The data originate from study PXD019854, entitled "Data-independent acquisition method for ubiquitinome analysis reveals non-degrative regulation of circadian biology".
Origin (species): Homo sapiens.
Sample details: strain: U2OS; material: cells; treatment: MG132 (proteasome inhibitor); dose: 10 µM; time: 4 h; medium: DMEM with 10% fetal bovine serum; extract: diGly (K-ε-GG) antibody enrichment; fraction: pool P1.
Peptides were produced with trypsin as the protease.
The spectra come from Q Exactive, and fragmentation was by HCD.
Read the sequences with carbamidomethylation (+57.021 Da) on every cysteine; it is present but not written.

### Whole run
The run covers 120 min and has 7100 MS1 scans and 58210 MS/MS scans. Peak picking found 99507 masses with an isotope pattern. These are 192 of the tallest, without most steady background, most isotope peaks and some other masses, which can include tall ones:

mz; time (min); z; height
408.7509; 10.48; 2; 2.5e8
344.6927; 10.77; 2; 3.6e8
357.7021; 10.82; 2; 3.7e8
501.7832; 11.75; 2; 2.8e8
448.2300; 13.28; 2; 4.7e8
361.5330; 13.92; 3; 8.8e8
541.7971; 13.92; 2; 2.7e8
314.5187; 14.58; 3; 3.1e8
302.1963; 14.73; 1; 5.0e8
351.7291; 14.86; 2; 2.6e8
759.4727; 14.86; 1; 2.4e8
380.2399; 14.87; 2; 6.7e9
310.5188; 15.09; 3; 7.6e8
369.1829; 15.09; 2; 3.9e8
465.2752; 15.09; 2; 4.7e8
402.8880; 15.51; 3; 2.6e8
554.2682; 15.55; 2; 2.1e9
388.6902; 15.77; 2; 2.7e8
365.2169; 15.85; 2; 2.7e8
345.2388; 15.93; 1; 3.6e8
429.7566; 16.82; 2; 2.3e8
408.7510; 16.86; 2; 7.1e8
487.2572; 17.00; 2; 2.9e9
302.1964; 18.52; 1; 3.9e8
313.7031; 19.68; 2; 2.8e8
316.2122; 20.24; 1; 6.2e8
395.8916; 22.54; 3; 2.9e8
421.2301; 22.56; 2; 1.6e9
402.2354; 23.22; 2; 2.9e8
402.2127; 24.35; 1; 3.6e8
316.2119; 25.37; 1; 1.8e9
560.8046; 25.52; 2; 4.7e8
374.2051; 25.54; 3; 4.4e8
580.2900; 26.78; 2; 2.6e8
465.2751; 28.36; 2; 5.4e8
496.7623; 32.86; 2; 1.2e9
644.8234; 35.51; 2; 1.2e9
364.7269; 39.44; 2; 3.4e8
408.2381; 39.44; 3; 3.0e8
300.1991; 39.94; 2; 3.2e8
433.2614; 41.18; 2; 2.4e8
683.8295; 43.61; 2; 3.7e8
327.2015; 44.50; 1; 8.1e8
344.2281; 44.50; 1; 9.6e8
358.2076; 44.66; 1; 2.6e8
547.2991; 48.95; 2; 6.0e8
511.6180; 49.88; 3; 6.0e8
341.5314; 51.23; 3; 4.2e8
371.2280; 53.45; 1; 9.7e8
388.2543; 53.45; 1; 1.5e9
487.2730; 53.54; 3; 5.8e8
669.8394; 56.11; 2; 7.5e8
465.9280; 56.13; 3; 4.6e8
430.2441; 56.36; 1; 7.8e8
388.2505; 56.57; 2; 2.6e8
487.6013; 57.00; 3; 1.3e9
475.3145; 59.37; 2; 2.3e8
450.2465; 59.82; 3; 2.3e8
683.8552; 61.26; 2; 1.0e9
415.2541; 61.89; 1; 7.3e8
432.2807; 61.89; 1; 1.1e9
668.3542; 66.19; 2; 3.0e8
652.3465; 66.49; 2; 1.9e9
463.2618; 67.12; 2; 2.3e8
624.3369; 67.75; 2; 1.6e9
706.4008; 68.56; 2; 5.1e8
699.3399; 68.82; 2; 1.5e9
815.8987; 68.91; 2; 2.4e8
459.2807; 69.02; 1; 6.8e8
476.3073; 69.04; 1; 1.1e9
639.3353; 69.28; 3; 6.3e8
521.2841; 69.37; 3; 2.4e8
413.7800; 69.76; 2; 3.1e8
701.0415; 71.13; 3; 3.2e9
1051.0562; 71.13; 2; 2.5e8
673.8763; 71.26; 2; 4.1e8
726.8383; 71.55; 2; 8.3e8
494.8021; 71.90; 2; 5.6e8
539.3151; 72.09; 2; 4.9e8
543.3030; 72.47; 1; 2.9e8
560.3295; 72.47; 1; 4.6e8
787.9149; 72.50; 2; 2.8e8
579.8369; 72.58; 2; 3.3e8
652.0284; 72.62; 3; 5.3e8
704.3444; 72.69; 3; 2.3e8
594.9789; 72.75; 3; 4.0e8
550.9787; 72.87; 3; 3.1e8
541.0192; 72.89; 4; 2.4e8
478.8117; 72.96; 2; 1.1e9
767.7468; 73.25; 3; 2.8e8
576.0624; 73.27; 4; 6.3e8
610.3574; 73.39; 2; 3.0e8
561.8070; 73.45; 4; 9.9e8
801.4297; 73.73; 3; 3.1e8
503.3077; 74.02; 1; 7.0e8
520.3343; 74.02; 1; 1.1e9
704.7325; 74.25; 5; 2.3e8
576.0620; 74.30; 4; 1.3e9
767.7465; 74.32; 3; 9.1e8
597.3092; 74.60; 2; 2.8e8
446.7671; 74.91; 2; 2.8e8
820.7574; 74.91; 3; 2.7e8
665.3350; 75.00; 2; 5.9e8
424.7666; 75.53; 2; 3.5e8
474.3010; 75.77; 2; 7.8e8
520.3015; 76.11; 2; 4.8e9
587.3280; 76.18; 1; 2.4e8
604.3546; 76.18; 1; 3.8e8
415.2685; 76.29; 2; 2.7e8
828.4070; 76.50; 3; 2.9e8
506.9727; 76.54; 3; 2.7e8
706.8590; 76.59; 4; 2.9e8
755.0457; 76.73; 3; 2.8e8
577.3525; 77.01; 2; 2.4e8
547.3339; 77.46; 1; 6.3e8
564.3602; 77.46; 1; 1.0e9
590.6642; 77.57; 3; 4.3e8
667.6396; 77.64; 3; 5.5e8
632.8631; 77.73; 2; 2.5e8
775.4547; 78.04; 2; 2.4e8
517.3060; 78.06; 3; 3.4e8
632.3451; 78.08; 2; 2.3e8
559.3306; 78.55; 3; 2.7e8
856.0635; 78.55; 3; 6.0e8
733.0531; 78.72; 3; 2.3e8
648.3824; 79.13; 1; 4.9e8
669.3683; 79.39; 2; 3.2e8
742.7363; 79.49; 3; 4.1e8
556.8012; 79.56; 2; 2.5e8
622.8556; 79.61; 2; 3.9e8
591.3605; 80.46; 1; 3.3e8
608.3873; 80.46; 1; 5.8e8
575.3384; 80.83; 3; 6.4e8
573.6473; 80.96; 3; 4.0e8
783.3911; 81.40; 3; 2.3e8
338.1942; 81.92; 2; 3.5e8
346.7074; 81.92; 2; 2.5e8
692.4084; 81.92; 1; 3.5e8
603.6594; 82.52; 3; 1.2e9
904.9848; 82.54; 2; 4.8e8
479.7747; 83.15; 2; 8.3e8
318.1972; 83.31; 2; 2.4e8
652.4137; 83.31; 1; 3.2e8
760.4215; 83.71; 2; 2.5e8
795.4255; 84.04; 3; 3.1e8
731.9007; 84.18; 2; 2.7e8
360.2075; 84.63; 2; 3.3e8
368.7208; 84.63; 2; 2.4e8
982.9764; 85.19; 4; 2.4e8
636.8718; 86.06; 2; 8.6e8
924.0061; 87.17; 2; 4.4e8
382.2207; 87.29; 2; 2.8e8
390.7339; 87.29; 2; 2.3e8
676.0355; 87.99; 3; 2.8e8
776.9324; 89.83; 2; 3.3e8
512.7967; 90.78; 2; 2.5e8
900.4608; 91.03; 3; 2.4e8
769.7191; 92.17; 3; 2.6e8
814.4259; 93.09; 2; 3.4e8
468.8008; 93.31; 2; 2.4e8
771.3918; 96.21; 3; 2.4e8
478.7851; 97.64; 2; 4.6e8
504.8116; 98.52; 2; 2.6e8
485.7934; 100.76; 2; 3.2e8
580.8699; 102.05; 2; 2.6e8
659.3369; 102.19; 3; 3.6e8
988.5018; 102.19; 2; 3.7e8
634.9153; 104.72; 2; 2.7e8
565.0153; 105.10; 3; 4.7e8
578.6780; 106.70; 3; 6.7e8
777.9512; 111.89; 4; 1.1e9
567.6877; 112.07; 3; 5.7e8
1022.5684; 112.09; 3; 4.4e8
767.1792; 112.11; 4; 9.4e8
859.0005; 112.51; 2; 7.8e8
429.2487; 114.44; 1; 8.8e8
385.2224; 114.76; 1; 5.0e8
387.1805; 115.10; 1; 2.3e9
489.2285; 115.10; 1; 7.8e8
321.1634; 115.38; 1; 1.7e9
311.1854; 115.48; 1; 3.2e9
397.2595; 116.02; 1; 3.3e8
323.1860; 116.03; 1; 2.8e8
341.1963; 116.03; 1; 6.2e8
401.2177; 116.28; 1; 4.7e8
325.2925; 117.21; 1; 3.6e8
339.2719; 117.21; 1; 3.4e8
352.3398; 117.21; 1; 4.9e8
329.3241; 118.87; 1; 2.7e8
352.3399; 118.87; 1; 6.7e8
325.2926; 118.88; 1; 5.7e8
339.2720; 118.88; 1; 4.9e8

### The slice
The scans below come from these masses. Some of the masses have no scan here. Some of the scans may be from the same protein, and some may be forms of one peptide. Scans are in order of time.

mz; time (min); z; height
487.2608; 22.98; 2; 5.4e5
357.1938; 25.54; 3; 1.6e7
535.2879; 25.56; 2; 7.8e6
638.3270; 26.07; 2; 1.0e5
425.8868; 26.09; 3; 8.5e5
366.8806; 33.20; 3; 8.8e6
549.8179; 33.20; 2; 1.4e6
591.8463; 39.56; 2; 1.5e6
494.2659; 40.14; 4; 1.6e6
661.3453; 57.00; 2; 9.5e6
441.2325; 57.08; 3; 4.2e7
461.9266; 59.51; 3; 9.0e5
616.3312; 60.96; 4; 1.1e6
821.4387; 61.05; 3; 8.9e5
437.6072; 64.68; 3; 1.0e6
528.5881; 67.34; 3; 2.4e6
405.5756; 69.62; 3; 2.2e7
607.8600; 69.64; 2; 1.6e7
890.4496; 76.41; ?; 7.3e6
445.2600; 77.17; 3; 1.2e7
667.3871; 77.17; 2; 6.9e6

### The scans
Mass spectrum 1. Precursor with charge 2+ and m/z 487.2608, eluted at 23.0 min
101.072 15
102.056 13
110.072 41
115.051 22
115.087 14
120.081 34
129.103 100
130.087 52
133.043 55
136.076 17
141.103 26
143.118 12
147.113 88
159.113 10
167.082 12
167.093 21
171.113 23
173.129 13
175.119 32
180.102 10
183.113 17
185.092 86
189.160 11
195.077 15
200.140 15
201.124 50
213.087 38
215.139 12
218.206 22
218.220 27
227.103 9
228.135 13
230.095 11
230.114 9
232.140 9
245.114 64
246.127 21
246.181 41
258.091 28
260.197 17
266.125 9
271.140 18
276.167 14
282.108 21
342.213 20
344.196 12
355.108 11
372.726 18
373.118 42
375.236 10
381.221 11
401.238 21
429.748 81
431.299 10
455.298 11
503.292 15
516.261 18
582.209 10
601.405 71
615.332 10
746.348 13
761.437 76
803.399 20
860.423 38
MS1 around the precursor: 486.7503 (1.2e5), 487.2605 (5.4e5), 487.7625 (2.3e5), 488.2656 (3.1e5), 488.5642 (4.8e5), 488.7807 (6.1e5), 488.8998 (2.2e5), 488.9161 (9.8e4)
First choice: DPCLK[GG]VK
Estimated confidence: secure, 98%
Fragment ions:
mz,ion
129.103,y1-H2O
147.113,y1
185.092,a2
429.748,y6^2+
761.437,y5
601.405,y4
133.043,Imm-C(cam)
130.087,y1-NH3
373.118,b3
246.181,y2
213.087,b2
516.261,internal-CLK[GG]
195.077,b2-H2O
355.108,b3-H2O
381.221,y5^2+
455.298,internal-LK[GG]V
615.332,internal-CLK[GG]V

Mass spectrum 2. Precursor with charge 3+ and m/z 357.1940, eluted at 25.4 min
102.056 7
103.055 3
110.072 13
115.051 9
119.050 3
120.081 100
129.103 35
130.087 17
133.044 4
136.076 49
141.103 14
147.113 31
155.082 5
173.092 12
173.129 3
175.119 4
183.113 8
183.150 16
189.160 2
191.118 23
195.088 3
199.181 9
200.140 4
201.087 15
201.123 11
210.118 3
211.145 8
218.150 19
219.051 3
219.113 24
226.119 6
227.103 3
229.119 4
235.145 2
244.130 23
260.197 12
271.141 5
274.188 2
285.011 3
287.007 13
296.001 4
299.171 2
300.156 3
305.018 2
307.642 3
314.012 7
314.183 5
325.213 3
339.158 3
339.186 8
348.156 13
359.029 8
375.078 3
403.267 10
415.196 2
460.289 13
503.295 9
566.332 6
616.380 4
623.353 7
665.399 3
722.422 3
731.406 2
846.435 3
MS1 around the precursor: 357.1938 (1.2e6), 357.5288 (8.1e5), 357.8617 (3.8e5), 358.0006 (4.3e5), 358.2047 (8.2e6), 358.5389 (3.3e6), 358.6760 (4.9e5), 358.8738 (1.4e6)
First choice: FAEVYK[GG]AK
Estimated confidence: secure, 99%
Fragment ions:
mz,ion
120.081,Imm-F
136.076,Imm-Y
129.103,y1-H2O
147.113,y1
219.113,b2
191.118,a2
218.150,y2
130.087,y1-NH3
201.087,internal-AE
348.156,b3
460.289,y3
173.092,internal-AE-CO
201.123,y2-NH3
623.353,y4
102.056,Imm-E
314.183,internal-K[GG]A
229.119,internal-EV
200.140,y2-H2O
300.156,internal-AEV
722.422,y5

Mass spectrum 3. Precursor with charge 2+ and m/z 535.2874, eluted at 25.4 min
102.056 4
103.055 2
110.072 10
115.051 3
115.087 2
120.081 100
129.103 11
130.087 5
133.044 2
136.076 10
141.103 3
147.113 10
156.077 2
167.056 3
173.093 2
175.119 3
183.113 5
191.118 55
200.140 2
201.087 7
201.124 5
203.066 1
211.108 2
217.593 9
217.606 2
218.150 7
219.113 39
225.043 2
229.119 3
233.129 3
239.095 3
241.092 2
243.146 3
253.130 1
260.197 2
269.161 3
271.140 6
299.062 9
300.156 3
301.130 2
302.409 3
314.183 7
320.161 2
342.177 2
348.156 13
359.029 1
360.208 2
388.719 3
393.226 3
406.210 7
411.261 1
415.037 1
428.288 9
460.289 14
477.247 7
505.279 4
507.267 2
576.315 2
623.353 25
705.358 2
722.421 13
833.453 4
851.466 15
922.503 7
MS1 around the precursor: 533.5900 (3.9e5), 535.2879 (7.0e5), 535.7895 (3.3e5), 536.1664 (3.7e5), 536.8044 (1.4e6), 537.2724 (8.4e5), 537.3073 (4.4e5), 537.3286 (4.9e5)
Same neutral mass as scan 2, at another charge and at about the same time. The peaks in common include that scan's b2, b3, y1, y2, y3, y4 and y5.
First choice: FAEVYK[GG]AK
Estimated confidence: secure, 99%
Fragment ions:
mz,ion
120.081,Imm-F
191.118,a2
219.113,b2
623.353,y4
851.466,y6
460.289,y3
722.421,y5
348.156,b3
129.103,y1-H2O
136.076,Imm-Y
147.113,y1
218.150,y2
406.210,internal-YK[GG]
201.087,internal-AE
922.503,y7
314.183,internal-K[GG]A
477.247,internal-YK[GG]A
201.124,y2-NH3
130.087,y1-NH3
505.279,internal-VYK[GG]
833.453,y6-H2O
102.056,Imm-E
300.156,internal-AEV
229.119,internal-EV
173.093,internal-AE-CO
320.161,a3
576.315,internal-VYK[GG]A
200.140,y2-H2O
211.108,internal-EV-H2O

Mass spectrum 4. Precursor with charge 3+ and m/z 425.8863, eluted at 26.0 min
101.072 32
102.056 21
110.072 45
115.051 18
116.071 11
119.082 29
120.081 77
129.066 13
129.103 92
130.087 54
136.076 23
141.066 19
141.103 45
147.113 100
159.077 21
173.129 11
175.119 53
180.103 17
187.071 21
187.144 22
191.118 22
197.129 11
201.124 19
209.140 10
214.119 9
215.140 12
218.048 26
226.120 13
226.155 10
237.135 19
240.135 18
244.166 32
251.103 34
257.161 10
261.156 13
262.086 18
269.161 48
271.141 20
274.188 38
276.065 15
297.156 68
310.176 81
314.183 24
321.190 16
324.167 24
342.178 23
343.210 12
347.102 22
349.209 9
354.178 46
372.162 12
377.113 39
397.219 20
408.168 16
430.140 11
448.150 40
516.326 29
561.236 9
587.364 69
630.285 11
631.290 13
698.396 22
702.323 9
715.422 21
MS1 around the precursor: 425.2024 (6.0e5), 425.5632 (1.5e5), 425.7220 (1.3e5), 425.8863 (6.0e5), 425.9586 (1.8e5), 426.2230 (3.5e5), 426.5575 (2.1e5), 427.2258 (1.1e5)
First choice: TCDALQAK[GG]VR
Estimated confidence: secure, 99%
Fragment ions:
mz,ion
587.364,y4
175.119,y1
448.150,b4
377.113,b3
274.188,y2
101.072,Imm-Q
516.326,y3
698.396,y5-NH3
347.102,internal-CDA
715.422,y5
262.086,b2
430.140,b4-H2O
257.161,y2-NH3
561.236,b5

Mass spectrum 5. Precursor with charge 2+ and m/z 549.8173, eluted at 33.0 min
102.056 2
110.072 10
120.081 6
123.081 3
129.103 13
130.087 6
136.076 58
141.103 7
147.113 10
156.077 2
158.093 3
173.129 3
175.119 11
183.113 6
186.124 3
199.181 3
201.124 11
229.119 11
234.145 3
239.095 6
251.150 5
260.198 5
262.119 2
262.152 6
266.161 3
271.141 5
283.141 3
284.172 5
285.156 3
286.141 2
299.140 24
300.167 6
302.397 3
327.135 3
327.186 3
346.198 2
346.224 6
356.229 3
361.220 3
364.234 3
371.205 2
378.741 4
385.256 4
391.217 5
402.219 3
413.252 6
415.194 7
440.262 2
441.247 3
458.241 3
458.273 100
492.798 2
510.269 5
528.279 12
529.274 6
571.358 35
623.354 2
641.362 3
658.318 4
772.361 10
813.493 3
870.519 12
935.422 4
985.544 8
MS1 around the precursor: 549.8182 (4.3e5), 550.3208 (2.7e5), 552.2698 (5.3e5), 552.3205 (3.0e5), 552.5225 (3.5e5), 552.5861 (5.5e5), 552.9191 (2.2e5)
First choice: LDGK[GG]IPVSR
Estimated confidence: secure, 99%
Fragment ions:
mz,ion
458.273,y4
571.358,y5
528.279,b4
870.519,y7
175.119,y1
201.124,a2
229.119,b2
985.544,y8
415.194,internal-DGK[GG]
300.167,internal-GK[GG]
413.252,internal-GK[GG]I
262.152,y2
510.269,b4-H2O
356.229,internal-K[GG]I
441.247,y4-NH3
813.493,y6
641.362,b5
158.093,y1-NH3
361.220,y3
286.141,b3
623.354,b5-H2O
440.262,y4-H2O

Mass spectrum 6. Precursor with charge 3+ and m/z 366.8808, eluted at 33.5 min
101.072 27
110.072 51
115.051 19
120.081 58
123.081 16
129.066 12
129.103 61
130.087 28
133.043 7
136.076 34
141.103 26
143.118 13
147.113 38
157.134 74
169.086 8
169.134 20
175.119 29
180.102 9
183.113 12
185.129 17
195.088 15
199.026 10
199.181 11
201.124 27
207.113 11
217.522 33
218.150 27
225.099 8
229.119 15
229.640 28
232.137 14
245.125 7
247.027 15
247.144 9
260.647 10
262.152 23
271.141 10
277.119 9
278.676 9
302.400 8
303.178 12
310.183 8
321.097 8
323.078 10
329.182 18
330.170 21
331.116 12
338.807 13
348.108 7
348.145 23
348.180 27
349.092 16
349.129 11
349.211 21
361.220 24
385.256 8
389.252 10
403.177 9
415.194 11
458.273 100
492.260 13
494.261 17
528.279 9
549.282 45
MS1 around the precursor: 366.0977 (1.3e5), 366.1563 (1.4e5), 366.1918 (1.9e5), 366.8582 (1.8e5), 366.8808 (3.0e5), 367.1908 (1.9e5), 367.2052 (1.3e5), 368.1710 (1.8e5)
The same neutral mass as scan 5, at another charge and at about the same time. The peaks in common include that scan's b2, b4, y1, y2, y3 and y4.
First choice: LDGK[GG]IPVSR
Estimated confidence: secure, 99%
Fragment ions:
mz,ion
458.273,y4
175.119,y1
229.640,y4^2+
201.124,a2
361.220,y3
262.152,y2
229.119,b2
415.194,internal-DGK[GG]
528.279,b4
245.125,y2-NH3

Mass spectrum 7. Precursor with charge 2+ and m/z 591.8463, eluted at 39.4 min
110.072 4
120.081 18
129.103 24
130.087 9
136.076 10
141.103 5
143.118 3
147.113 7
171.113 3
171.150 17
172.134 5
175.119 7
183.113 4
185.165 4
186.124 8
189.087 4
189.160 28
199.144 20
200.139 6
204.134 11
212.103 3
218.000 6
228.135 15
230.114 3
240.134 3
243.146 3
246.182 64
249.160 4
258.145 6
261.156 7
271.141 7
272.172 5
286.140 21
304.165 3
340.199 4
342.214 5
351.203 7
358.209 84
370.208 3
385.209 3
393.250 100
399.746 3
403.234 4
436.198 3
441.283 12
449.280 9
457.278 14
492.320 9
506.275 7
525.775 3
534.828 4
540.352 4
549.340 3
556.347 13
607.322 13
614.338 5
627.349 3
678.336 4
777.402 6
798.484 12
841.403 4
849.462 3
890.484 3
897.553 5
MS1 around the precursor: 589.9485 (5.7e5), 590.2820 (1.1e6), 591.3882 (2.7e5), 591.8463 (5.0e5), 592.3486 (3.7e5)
First choice: GDIVK[GG]VVPGGK
Estimated confidence: secure, 99%
Fragment ions:
mz,ion
358.209,y4
129.103,y1-H2O
286.140,b3
457.278,y5
556.347,y6
441.283,internal-VK[GG]V
798.484,y7
204.134,y2
130.087,y1-NH3
449.280,y8^2+
186.124,y2-H2O
147.113,y1
261.156,y3
258.145,a3
897.553,y8
540.352,internal-VK[GG]VV
340.199,y4-H2O
399.746,y7^2+
385.209,b4
627.349,b5
212.103,internal-PGG
243.146,y3-H2O

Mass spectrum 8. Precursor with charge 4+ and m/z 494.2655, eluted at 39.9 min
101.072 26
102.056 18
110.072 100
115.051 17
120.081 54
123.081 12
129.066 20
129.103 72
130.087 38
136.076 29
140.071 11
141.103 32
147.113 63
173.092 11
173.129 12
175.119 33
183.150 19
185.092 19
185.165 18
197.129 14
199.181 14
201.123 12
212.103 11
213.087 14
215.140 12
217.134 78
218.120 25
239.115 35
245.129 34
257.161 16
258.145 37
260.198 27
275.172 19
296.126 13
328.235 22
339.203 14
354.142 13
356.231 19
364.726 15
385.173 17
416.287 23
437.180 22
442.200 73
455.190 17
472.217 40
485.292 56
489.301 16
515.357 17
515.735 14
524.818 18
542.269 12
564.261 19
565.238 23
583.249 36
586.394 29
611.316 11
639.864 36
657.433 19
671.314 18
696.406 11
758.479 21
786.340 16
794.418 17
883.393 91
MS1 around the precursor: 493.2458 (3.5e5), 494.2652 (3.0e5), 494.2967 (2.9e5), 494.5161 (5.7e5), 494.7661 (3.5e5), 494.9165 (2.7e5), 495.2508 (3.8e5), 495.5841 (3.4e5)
First choice: HTDTQITEAHK[GG]IPIQK
Estimated confidence: secure, 99%
Fragment ions:
mz,ion
110.072,Imm-H
129.103,y1-H2O
147.113,y1
130.087,y1-NH3
258.145,y2-NH3
639.864,y10^2+
583.249,b5
239.115,b2
101.072,Imm-Q
565.238,b5-H2O
437.180,b4-H2O
275.172,y2
524.818,y8^2+
102.056,Imm-E
455.190,b4
257.161,y2-H2O
489.301,y7^2+
339.203,internal-PIQ
354.142,b3
696.406,y11^2+
Likely co-fragmented peptide: QTTAAVGVLK [z=2] - y2 260.198, y4 416.287, y5 515.357, y6 586.394, y7 657.433, y8 758.479

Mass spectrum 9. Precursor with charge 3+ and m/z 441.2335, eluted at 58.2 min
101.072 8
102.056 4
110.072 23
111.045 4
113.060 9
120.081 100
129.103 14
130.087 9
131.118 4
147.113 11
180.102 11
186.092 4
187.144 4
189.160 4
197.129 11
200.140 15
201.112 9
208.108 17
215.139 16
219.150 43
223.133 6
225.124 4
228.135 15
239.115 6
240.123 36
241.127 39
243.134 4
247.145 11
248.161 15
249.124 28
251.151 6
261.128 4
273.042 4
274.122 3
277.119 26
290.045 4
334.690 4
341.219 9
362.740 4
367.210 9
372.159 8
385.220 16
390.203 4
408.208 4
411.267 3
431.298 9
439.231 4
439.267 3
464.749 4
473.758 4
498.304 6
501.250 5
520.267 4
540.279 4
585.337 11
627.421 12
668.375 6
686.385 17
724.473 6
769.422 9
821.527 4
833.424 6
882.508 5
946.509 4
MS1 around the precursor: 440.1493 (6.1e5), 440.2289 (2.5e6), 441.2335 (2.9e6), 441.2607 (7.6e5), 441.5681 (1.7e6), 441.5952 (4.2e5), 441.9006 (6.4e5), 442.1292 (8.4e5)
First choice: VFELM[Oxidation]TSLHTK
Estimated confidence: secure, 99%
Fragment ions:
mz,ion
120.081,Imm-F
219.150,a2
249.124,internal-FE-CO
277.119,internal-FE
110.072,Imm-H
686.385,y6
385.220,y3
215.139,internal-EL-CO
248.161,y2
129.103,y1-H2O
585.337,y5
247.145,b2
147.113,y1
367.210,y3-H2O
769.422,y7-CH4SO
130.087,y1-NH3
239.115,internal-HT
668.375,y6-H2O
251.151,internal-LH
498.304,y4
833.424,y7
882.508,y8-CH4SO
225.124,internal-EL-H2O
473.758,y8^2+
464.749,y8-H2O^2+
102.056,Imm-E
408.208,y7-H2O^2+
261.128,internal-LM[Oxidation]
334.690,y6-H2O^2+
439.231,internal-TSLH
946.509,y8
243.134,internal-EL
390.203,internal-FEL

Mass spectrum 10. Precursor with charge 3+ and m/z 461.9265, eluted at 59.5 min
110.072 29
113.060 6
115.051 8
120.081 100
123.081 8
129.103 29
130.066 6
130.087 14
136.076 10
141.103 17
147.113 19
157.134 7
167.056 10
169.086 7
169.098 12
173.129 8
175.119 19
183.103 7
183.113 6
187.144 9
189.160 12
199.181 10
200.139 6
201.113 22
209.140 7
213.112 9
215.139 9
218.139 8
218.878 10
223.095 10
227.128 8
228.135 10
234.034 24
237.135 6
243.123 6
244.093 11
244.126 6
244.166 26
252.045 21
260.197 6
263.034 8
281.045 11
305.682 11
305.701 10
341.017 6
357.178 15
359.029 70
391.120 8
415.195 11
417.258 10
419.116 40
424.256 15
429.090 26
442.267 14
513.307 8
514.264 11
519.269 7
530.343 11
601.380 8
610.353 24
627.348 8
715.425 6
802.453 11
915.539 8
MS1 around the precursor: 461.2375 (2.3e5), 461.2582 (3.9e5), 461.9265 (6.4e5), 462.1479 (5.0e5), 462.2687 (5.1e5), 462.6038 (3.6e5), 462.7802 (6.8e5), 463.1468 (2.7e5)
First choice: DGK[GG]VIFPAPTPK
Estimated confidence: secure, 99%
Fragment ions:
mz,ion
120.081,Imm-F
129.103,y1-H2O
244.166,y2
610.353,y6
147.113,y1
424.256,y4-H2O
130.087,y1-NH3
442.267,y4
514.264,b4
415.195,b3
305.682,y6^2+
513.307,y5
627.348,b5

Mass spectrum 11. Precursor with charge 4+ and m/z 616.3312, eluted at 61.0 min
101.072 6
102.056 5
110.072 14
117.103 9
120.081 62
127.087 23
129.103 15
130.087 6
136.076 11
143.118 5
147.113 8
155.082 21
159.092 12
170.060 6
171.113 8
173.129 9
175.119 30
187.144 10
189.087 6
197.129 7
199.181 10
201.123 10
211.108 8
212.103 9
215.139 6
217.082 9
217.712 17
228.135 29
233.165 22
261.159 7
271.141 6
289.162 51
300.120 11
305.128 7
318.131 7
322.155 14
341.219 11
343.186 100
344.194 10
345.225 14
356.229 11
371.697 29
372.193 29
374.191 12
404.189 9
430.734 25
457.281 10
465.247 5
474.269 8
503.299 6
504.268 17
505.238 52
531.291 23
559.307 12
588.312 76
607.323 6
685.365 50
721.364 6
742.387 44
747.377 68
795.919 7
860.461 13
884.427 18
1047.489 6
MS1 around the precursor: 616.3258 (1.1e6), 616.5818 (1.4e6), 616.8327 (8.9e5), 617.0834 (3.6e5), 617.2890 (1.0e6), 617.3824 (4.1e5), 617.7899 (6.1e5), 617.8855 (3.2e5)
First choice: VQLLHK[GG]EQTVSETLGPGGEAVR
Estimated confidence: probable, 90%
Fragment ions:
mz,ion
343.186,y7^2+
588.312,y6
685.365,y7
742.387,y8
175.119,y1
371.697,y8^2+
228.135,b2
531.291,y5
345.225,y3
110.072,Imm-H
341.219,b3
300.120,internal-SET-H2O
212.103,internal-GPG
211.108,b2-NH3
474.269,y4
318.131,internal-SET
795.919,b13-NH3^2+
101.072,Imm-Q
102.056,Imm-E
Likely co-fragmented peptide: WYYNAAGFNK [z=2] - y1 147.113, y4 465.247, y6 607.323, y7 721.364, y8 884.427, y9 1047.489

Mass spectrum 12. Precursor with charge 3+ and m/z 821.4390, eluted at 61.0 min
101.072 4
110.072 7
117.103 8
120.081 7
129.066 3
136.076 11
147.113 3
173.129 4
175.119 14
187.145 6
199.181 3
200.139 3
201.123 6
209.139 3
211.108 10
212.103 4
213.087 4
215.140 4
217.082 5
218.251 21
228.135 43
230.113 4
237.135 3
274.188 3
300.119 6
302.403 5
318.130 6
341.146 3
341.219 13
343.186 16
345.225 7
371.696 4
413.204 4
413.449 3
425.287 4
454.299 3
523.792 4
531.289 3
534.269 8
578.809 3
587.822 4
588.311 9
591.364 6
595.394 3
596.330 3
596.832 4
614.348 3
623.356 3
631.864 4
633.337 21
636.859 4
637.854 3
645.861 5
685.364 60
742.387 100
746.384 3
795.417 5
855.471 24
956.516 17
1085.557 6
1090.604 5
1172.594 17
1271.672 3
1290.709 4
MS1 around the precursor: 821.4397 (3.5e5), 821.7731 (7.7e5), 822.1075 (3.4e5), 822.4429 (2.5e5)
Same neutral mass as scan 11, in a different charge state and at about the same time. Recurring here: scan 11's y1, y3, y5, y6, y7, y7^2+, y8 and y8^2+.
First choice: VQLLHK[GG]EQTVSETLGPGGEAVR
Estimated confidence: secure, 99%
Fragment ions:
mz,ion
742.387,y8
685.364,y7
228.135,b2
855.471,y9
956.516,y10
1172.594,y12
343.186,y7^2+
175.119,y1
341.219,b3
211.108,b2-NH3
588.311,y6
110.072,Imm-H
345.225,y3
201.123,internal-TV
300.119,internal-SET-H2O
187.145,internal-TL-CO
318.130,internal-SET
591.364,b5
1085.557,y11
795.417,b13-H2O^2+
217.082,internal-SE
1090.604,b8
645.861,b10^2+
212.103,internal-GPG
173.129,internal-TV-CO
371.696,y8^2+
596.832,b9^2+ M+1
215.140,internal-TL
636.859,b10-H2O^2+
230.113,internal-QT
1290.709,b10
101.072,Imm-Q
596.330,b9^2+
1271.672,y13
341.146,internal-PGGE
531.289,y5
274.188,y2
454.299,b4
200.139,a2

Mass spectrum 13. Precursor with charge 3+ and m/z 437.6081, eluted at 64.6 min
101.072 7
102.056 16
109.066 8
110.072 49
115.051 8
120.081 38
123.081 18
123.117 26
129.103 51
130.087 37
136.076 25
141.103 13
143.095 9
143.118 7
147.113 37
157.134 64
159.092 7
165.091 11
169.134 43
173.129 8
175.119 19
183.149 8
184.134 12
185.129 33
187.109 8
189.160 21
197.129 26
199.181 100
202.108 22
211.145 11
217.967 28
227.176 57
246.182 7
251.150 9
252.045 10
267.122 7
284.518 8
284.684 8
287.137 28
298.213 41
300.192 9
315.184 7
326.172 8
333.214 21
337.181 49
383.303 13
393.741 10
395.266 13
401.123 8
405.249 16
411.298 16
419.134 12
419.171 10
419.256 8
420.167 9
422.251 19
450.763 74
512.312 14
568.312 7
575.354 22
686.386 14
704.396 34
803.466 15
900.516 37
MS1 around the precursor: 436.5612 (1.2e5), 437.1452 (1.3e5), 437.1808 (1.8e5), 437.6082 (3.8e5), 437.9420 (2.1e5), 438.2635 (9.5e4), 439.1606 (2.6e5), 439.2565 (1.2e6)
First choice: LLAIPVEK[GG]SVK
Estimated confidence: secure, 99%
Fragment ions:
mz,ion
199.181,a2
450.763,y7^2+
227.176,b2
129.103,y1-H2O
298.213,b3
147.113,y1
130.087,y1-NH3
900.516,y7
704.396,y5
575.354,y4
333.214,y3
102.056,Imm-E
411.298,b4
803.466,y6
686.386,y5-H2O
383.303,a4
395.266,internal-LAIP
326.172,internal-PVE
246.182,y2
568.312,internal-PVEK[GG]

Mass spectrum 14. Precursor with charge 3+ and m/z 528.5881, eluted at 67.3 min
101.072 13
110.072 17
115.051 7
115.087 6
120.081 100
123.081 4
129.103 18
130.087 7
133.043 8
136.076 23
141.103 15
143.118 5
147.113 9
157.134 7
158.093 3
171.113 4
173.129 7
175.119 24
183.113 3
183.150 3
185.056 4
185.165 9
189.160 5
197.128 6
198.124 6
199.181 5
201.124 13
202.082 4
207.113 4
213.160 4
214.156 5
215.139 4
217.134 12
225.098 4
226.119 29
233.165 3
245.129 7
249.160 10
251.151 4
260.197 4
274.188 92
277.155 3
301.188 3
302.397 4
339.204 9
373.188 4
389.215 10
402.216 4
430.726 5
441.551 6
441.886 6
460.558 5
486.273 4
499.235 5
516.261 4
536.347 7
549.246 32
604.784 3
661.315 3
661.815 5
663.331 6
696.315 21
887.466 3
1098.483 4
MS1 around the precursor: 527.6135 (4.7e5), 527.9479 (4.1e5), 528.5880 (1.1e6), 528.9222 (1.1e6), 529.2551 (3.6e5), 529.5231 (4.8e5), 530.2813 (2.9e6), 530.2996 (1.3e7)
First choice: FPQLCK[GG]FCDVR
Estimated confidence: secure, 99%
Fragment ions:
mz,ion
120.081,Imm-F
274.188,y2
549.246,y4
226.119,internal-PQ
175.119,y1
696.315,y5
101.072,Imm-Q
217.134,a2
389.215,y3
339.204,internal-PQL
133.043,Imm-C(cam)
245.129,b2
198.124,internal-PQ-CO
663.331,internal-LCK[GG]F
499.235,internal-PQLC
661.815,y9-H2O^2+ M+1
516.261,internal-LCK[GG]
486.273,b4
1098.483,y7
373.188,b3
158.093,y1-NH3
661.315,y9-H2O^2+

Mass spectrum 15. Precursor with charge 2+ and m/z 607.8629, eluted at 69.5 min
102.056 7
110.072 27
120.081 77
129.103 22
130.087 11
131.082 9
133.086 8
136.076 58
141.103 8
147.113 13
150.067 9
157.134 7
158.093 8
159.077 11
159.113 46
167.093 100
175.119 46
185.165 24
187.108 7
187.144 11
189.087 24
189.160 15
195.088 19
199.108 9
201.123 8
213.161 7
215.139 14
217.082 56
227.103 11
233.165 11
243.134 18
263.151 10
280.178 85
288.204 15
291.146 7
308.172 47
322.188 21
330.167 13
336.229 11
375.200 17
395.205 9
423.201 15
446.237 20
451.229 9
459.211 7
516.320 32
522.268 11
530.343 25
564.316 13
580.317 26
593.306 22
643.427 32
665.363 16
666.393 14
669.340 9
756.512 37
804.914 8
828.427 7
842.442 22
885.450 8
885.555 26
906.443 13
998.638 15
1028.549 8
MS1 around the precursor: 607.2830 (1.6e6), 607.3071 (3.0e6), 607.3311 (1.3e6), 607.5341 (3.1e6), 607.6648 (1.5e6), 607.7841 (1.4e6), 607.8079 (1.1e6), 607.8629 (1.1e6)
First choice: SELELLK[GG]LR
Estimated confidence: secure, 99%
Fragment ions:
mz,ion
217.082,b2
175.119,y1
756.512,y5
643.427,y4
885.555,y6
530.343,y3
189.087,a2
288.204,y2
998.638,y7
330.167,b3
158.093,y1-NH3
459.211,b4
102.056,Imm-E
Likely co-fragmented peptide: LVARPEPATGYTLEFR [z=3] - b2 213.161, y2 322.188, y3 451.229, y4 564.316, y5 665.363, b6 666.393, y6 828.427, y7 885.450

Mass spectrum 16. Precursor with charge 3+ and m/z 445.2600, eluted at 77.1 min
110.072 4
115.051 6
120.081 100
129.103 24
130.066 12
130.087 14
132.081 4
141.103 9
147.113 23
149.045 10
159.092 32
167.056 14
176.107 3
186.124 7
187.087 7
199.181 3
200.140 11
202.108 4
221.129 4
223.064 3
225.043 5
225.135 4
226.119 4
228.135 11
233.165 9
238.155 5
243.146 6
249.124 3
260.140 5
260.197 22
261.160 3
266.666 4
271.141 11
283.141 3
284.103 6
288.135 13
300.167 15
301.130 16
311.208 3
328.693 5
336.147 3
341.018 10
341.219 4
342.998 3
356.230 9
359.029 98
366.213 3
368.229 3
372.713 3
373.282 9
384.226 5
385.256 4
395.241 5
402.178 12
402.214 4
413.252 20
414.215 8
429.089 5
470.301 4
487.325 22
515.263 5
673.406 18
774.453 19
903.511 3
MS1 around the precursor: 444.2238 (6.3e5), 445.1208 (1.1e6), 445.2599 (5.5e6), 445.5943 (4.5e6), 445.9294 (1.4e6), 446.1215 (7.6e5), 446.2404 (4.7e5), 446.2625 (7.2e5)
First choice: GK[GG]LFTWNILK
Estimated confidence: secure, 99%
Fragment ions:
mz,ion
120.081,Imm-F
159.092,Imm-W
129.103,y1-H2O
147.113,y1
260.197,y2
487.325,y4
413.252,b3
774.453,y6
673.406,y5
301.130,internal-WN
300.167,b2
130.087,y1-NH3
288.135,internal-TW
402.178,internal-TWN
228.135,internal-NI
200.140,internal-NI-CO
373.282,y3
233.165,internal-LF-CO
356.230,internal-K[GG]L
414.215,internal-WNI
515.263,internal-TWNI
260.140,internal-TW-CO
395.241,b3-H2O
328.693,y5-NH3^2+
341.219,internal-NIL
221.129,internal-FT-CO
385.256,a3
470.301,y4-NH3
903.511,y7-H2O
283.141,b2-NH3
249.124,internal-FT
261.160,internal-LF

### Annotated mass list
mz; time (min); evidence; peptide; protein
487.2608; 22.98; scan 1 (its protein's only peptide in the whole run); DPCLK[GG]VK; SPOCK1 (rests on one peptide)
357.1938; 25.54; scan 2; FAEVYK[GG]AK; TGFBR2
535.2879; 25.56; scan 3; FAEVYK[GG]AK; TGFBR2
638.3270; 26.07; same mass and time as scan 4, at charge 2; TCDALQAK[GG]VR; NNT
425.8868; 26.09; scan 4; TCDALQAK[GG]VR; NNT
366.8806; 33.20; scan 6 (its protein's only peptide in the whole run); LDGK[GG]IPVSR; HLA-DMA (rests on one peptide)
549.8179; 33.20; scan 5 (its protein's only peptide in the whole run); LDGK[GG]IPVSR; HLA-DMA (rests on one peptide)
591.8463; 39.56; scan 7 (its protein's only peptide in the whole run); GDIVK[GG]VVPGGK; ATP7B (rests on one peptide)
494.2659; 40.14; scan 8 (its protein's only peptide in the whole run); HTDTQITEAHK[GG]IPIQK; HDX (rests on one peptide)
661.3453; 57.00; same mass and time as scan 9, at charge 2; VFELM[Oxidation]TSLHTK; PSME1
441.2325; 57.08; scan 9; VFELM[Oxidation]TSLHTK; PSME1
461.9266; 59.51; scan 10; DGK[GG]VIFPAPTPK; NNT
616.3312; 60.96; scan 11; VQLLHK[GG]EQTVSETLGPGGEAVR; FAM83H
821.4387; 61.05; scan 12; VQLLHK[GG]EQTVSETLGPGGEAVR; FAM83H
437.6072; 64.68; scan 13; LLAIPVEK[GG]SVK; WDHD1
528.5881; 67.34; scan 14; FPQLCK[GG]FCDVR; TGFBR2
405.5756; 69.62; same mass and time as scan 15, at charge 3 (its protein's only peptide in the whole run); SELELLK[GG]LR; PM20D2 (rests on one peptide)
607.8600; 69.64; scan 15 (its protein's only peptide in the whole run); SELELLK[GG]LR; PM20D2 (rests on one peptide)
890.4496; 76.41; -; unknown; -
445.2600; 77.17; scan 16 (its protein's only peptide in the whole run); GK[GG]LFTWNILK; SLC35F2 (rests on one peptide)
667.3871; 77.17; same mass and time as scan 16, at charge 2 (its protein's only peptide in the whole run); GK[GG]LFTWNILK; SLC35F2 (rests on one peptide)

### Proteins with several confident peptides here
- Scans 2, 3 and 14: 2 peptides of TGF-beta receptor type-2 (TGFBR2, P37173). These scans cover residues 47-57 and 255-262 of its 567 residues.
- Scans 4 and 10: 2 peptides of NAD(P) transhydrogenase, mitochondrial (NNT, Q13423). These scans cover residues 431-442 and 1072-1081 of its 1086 residues.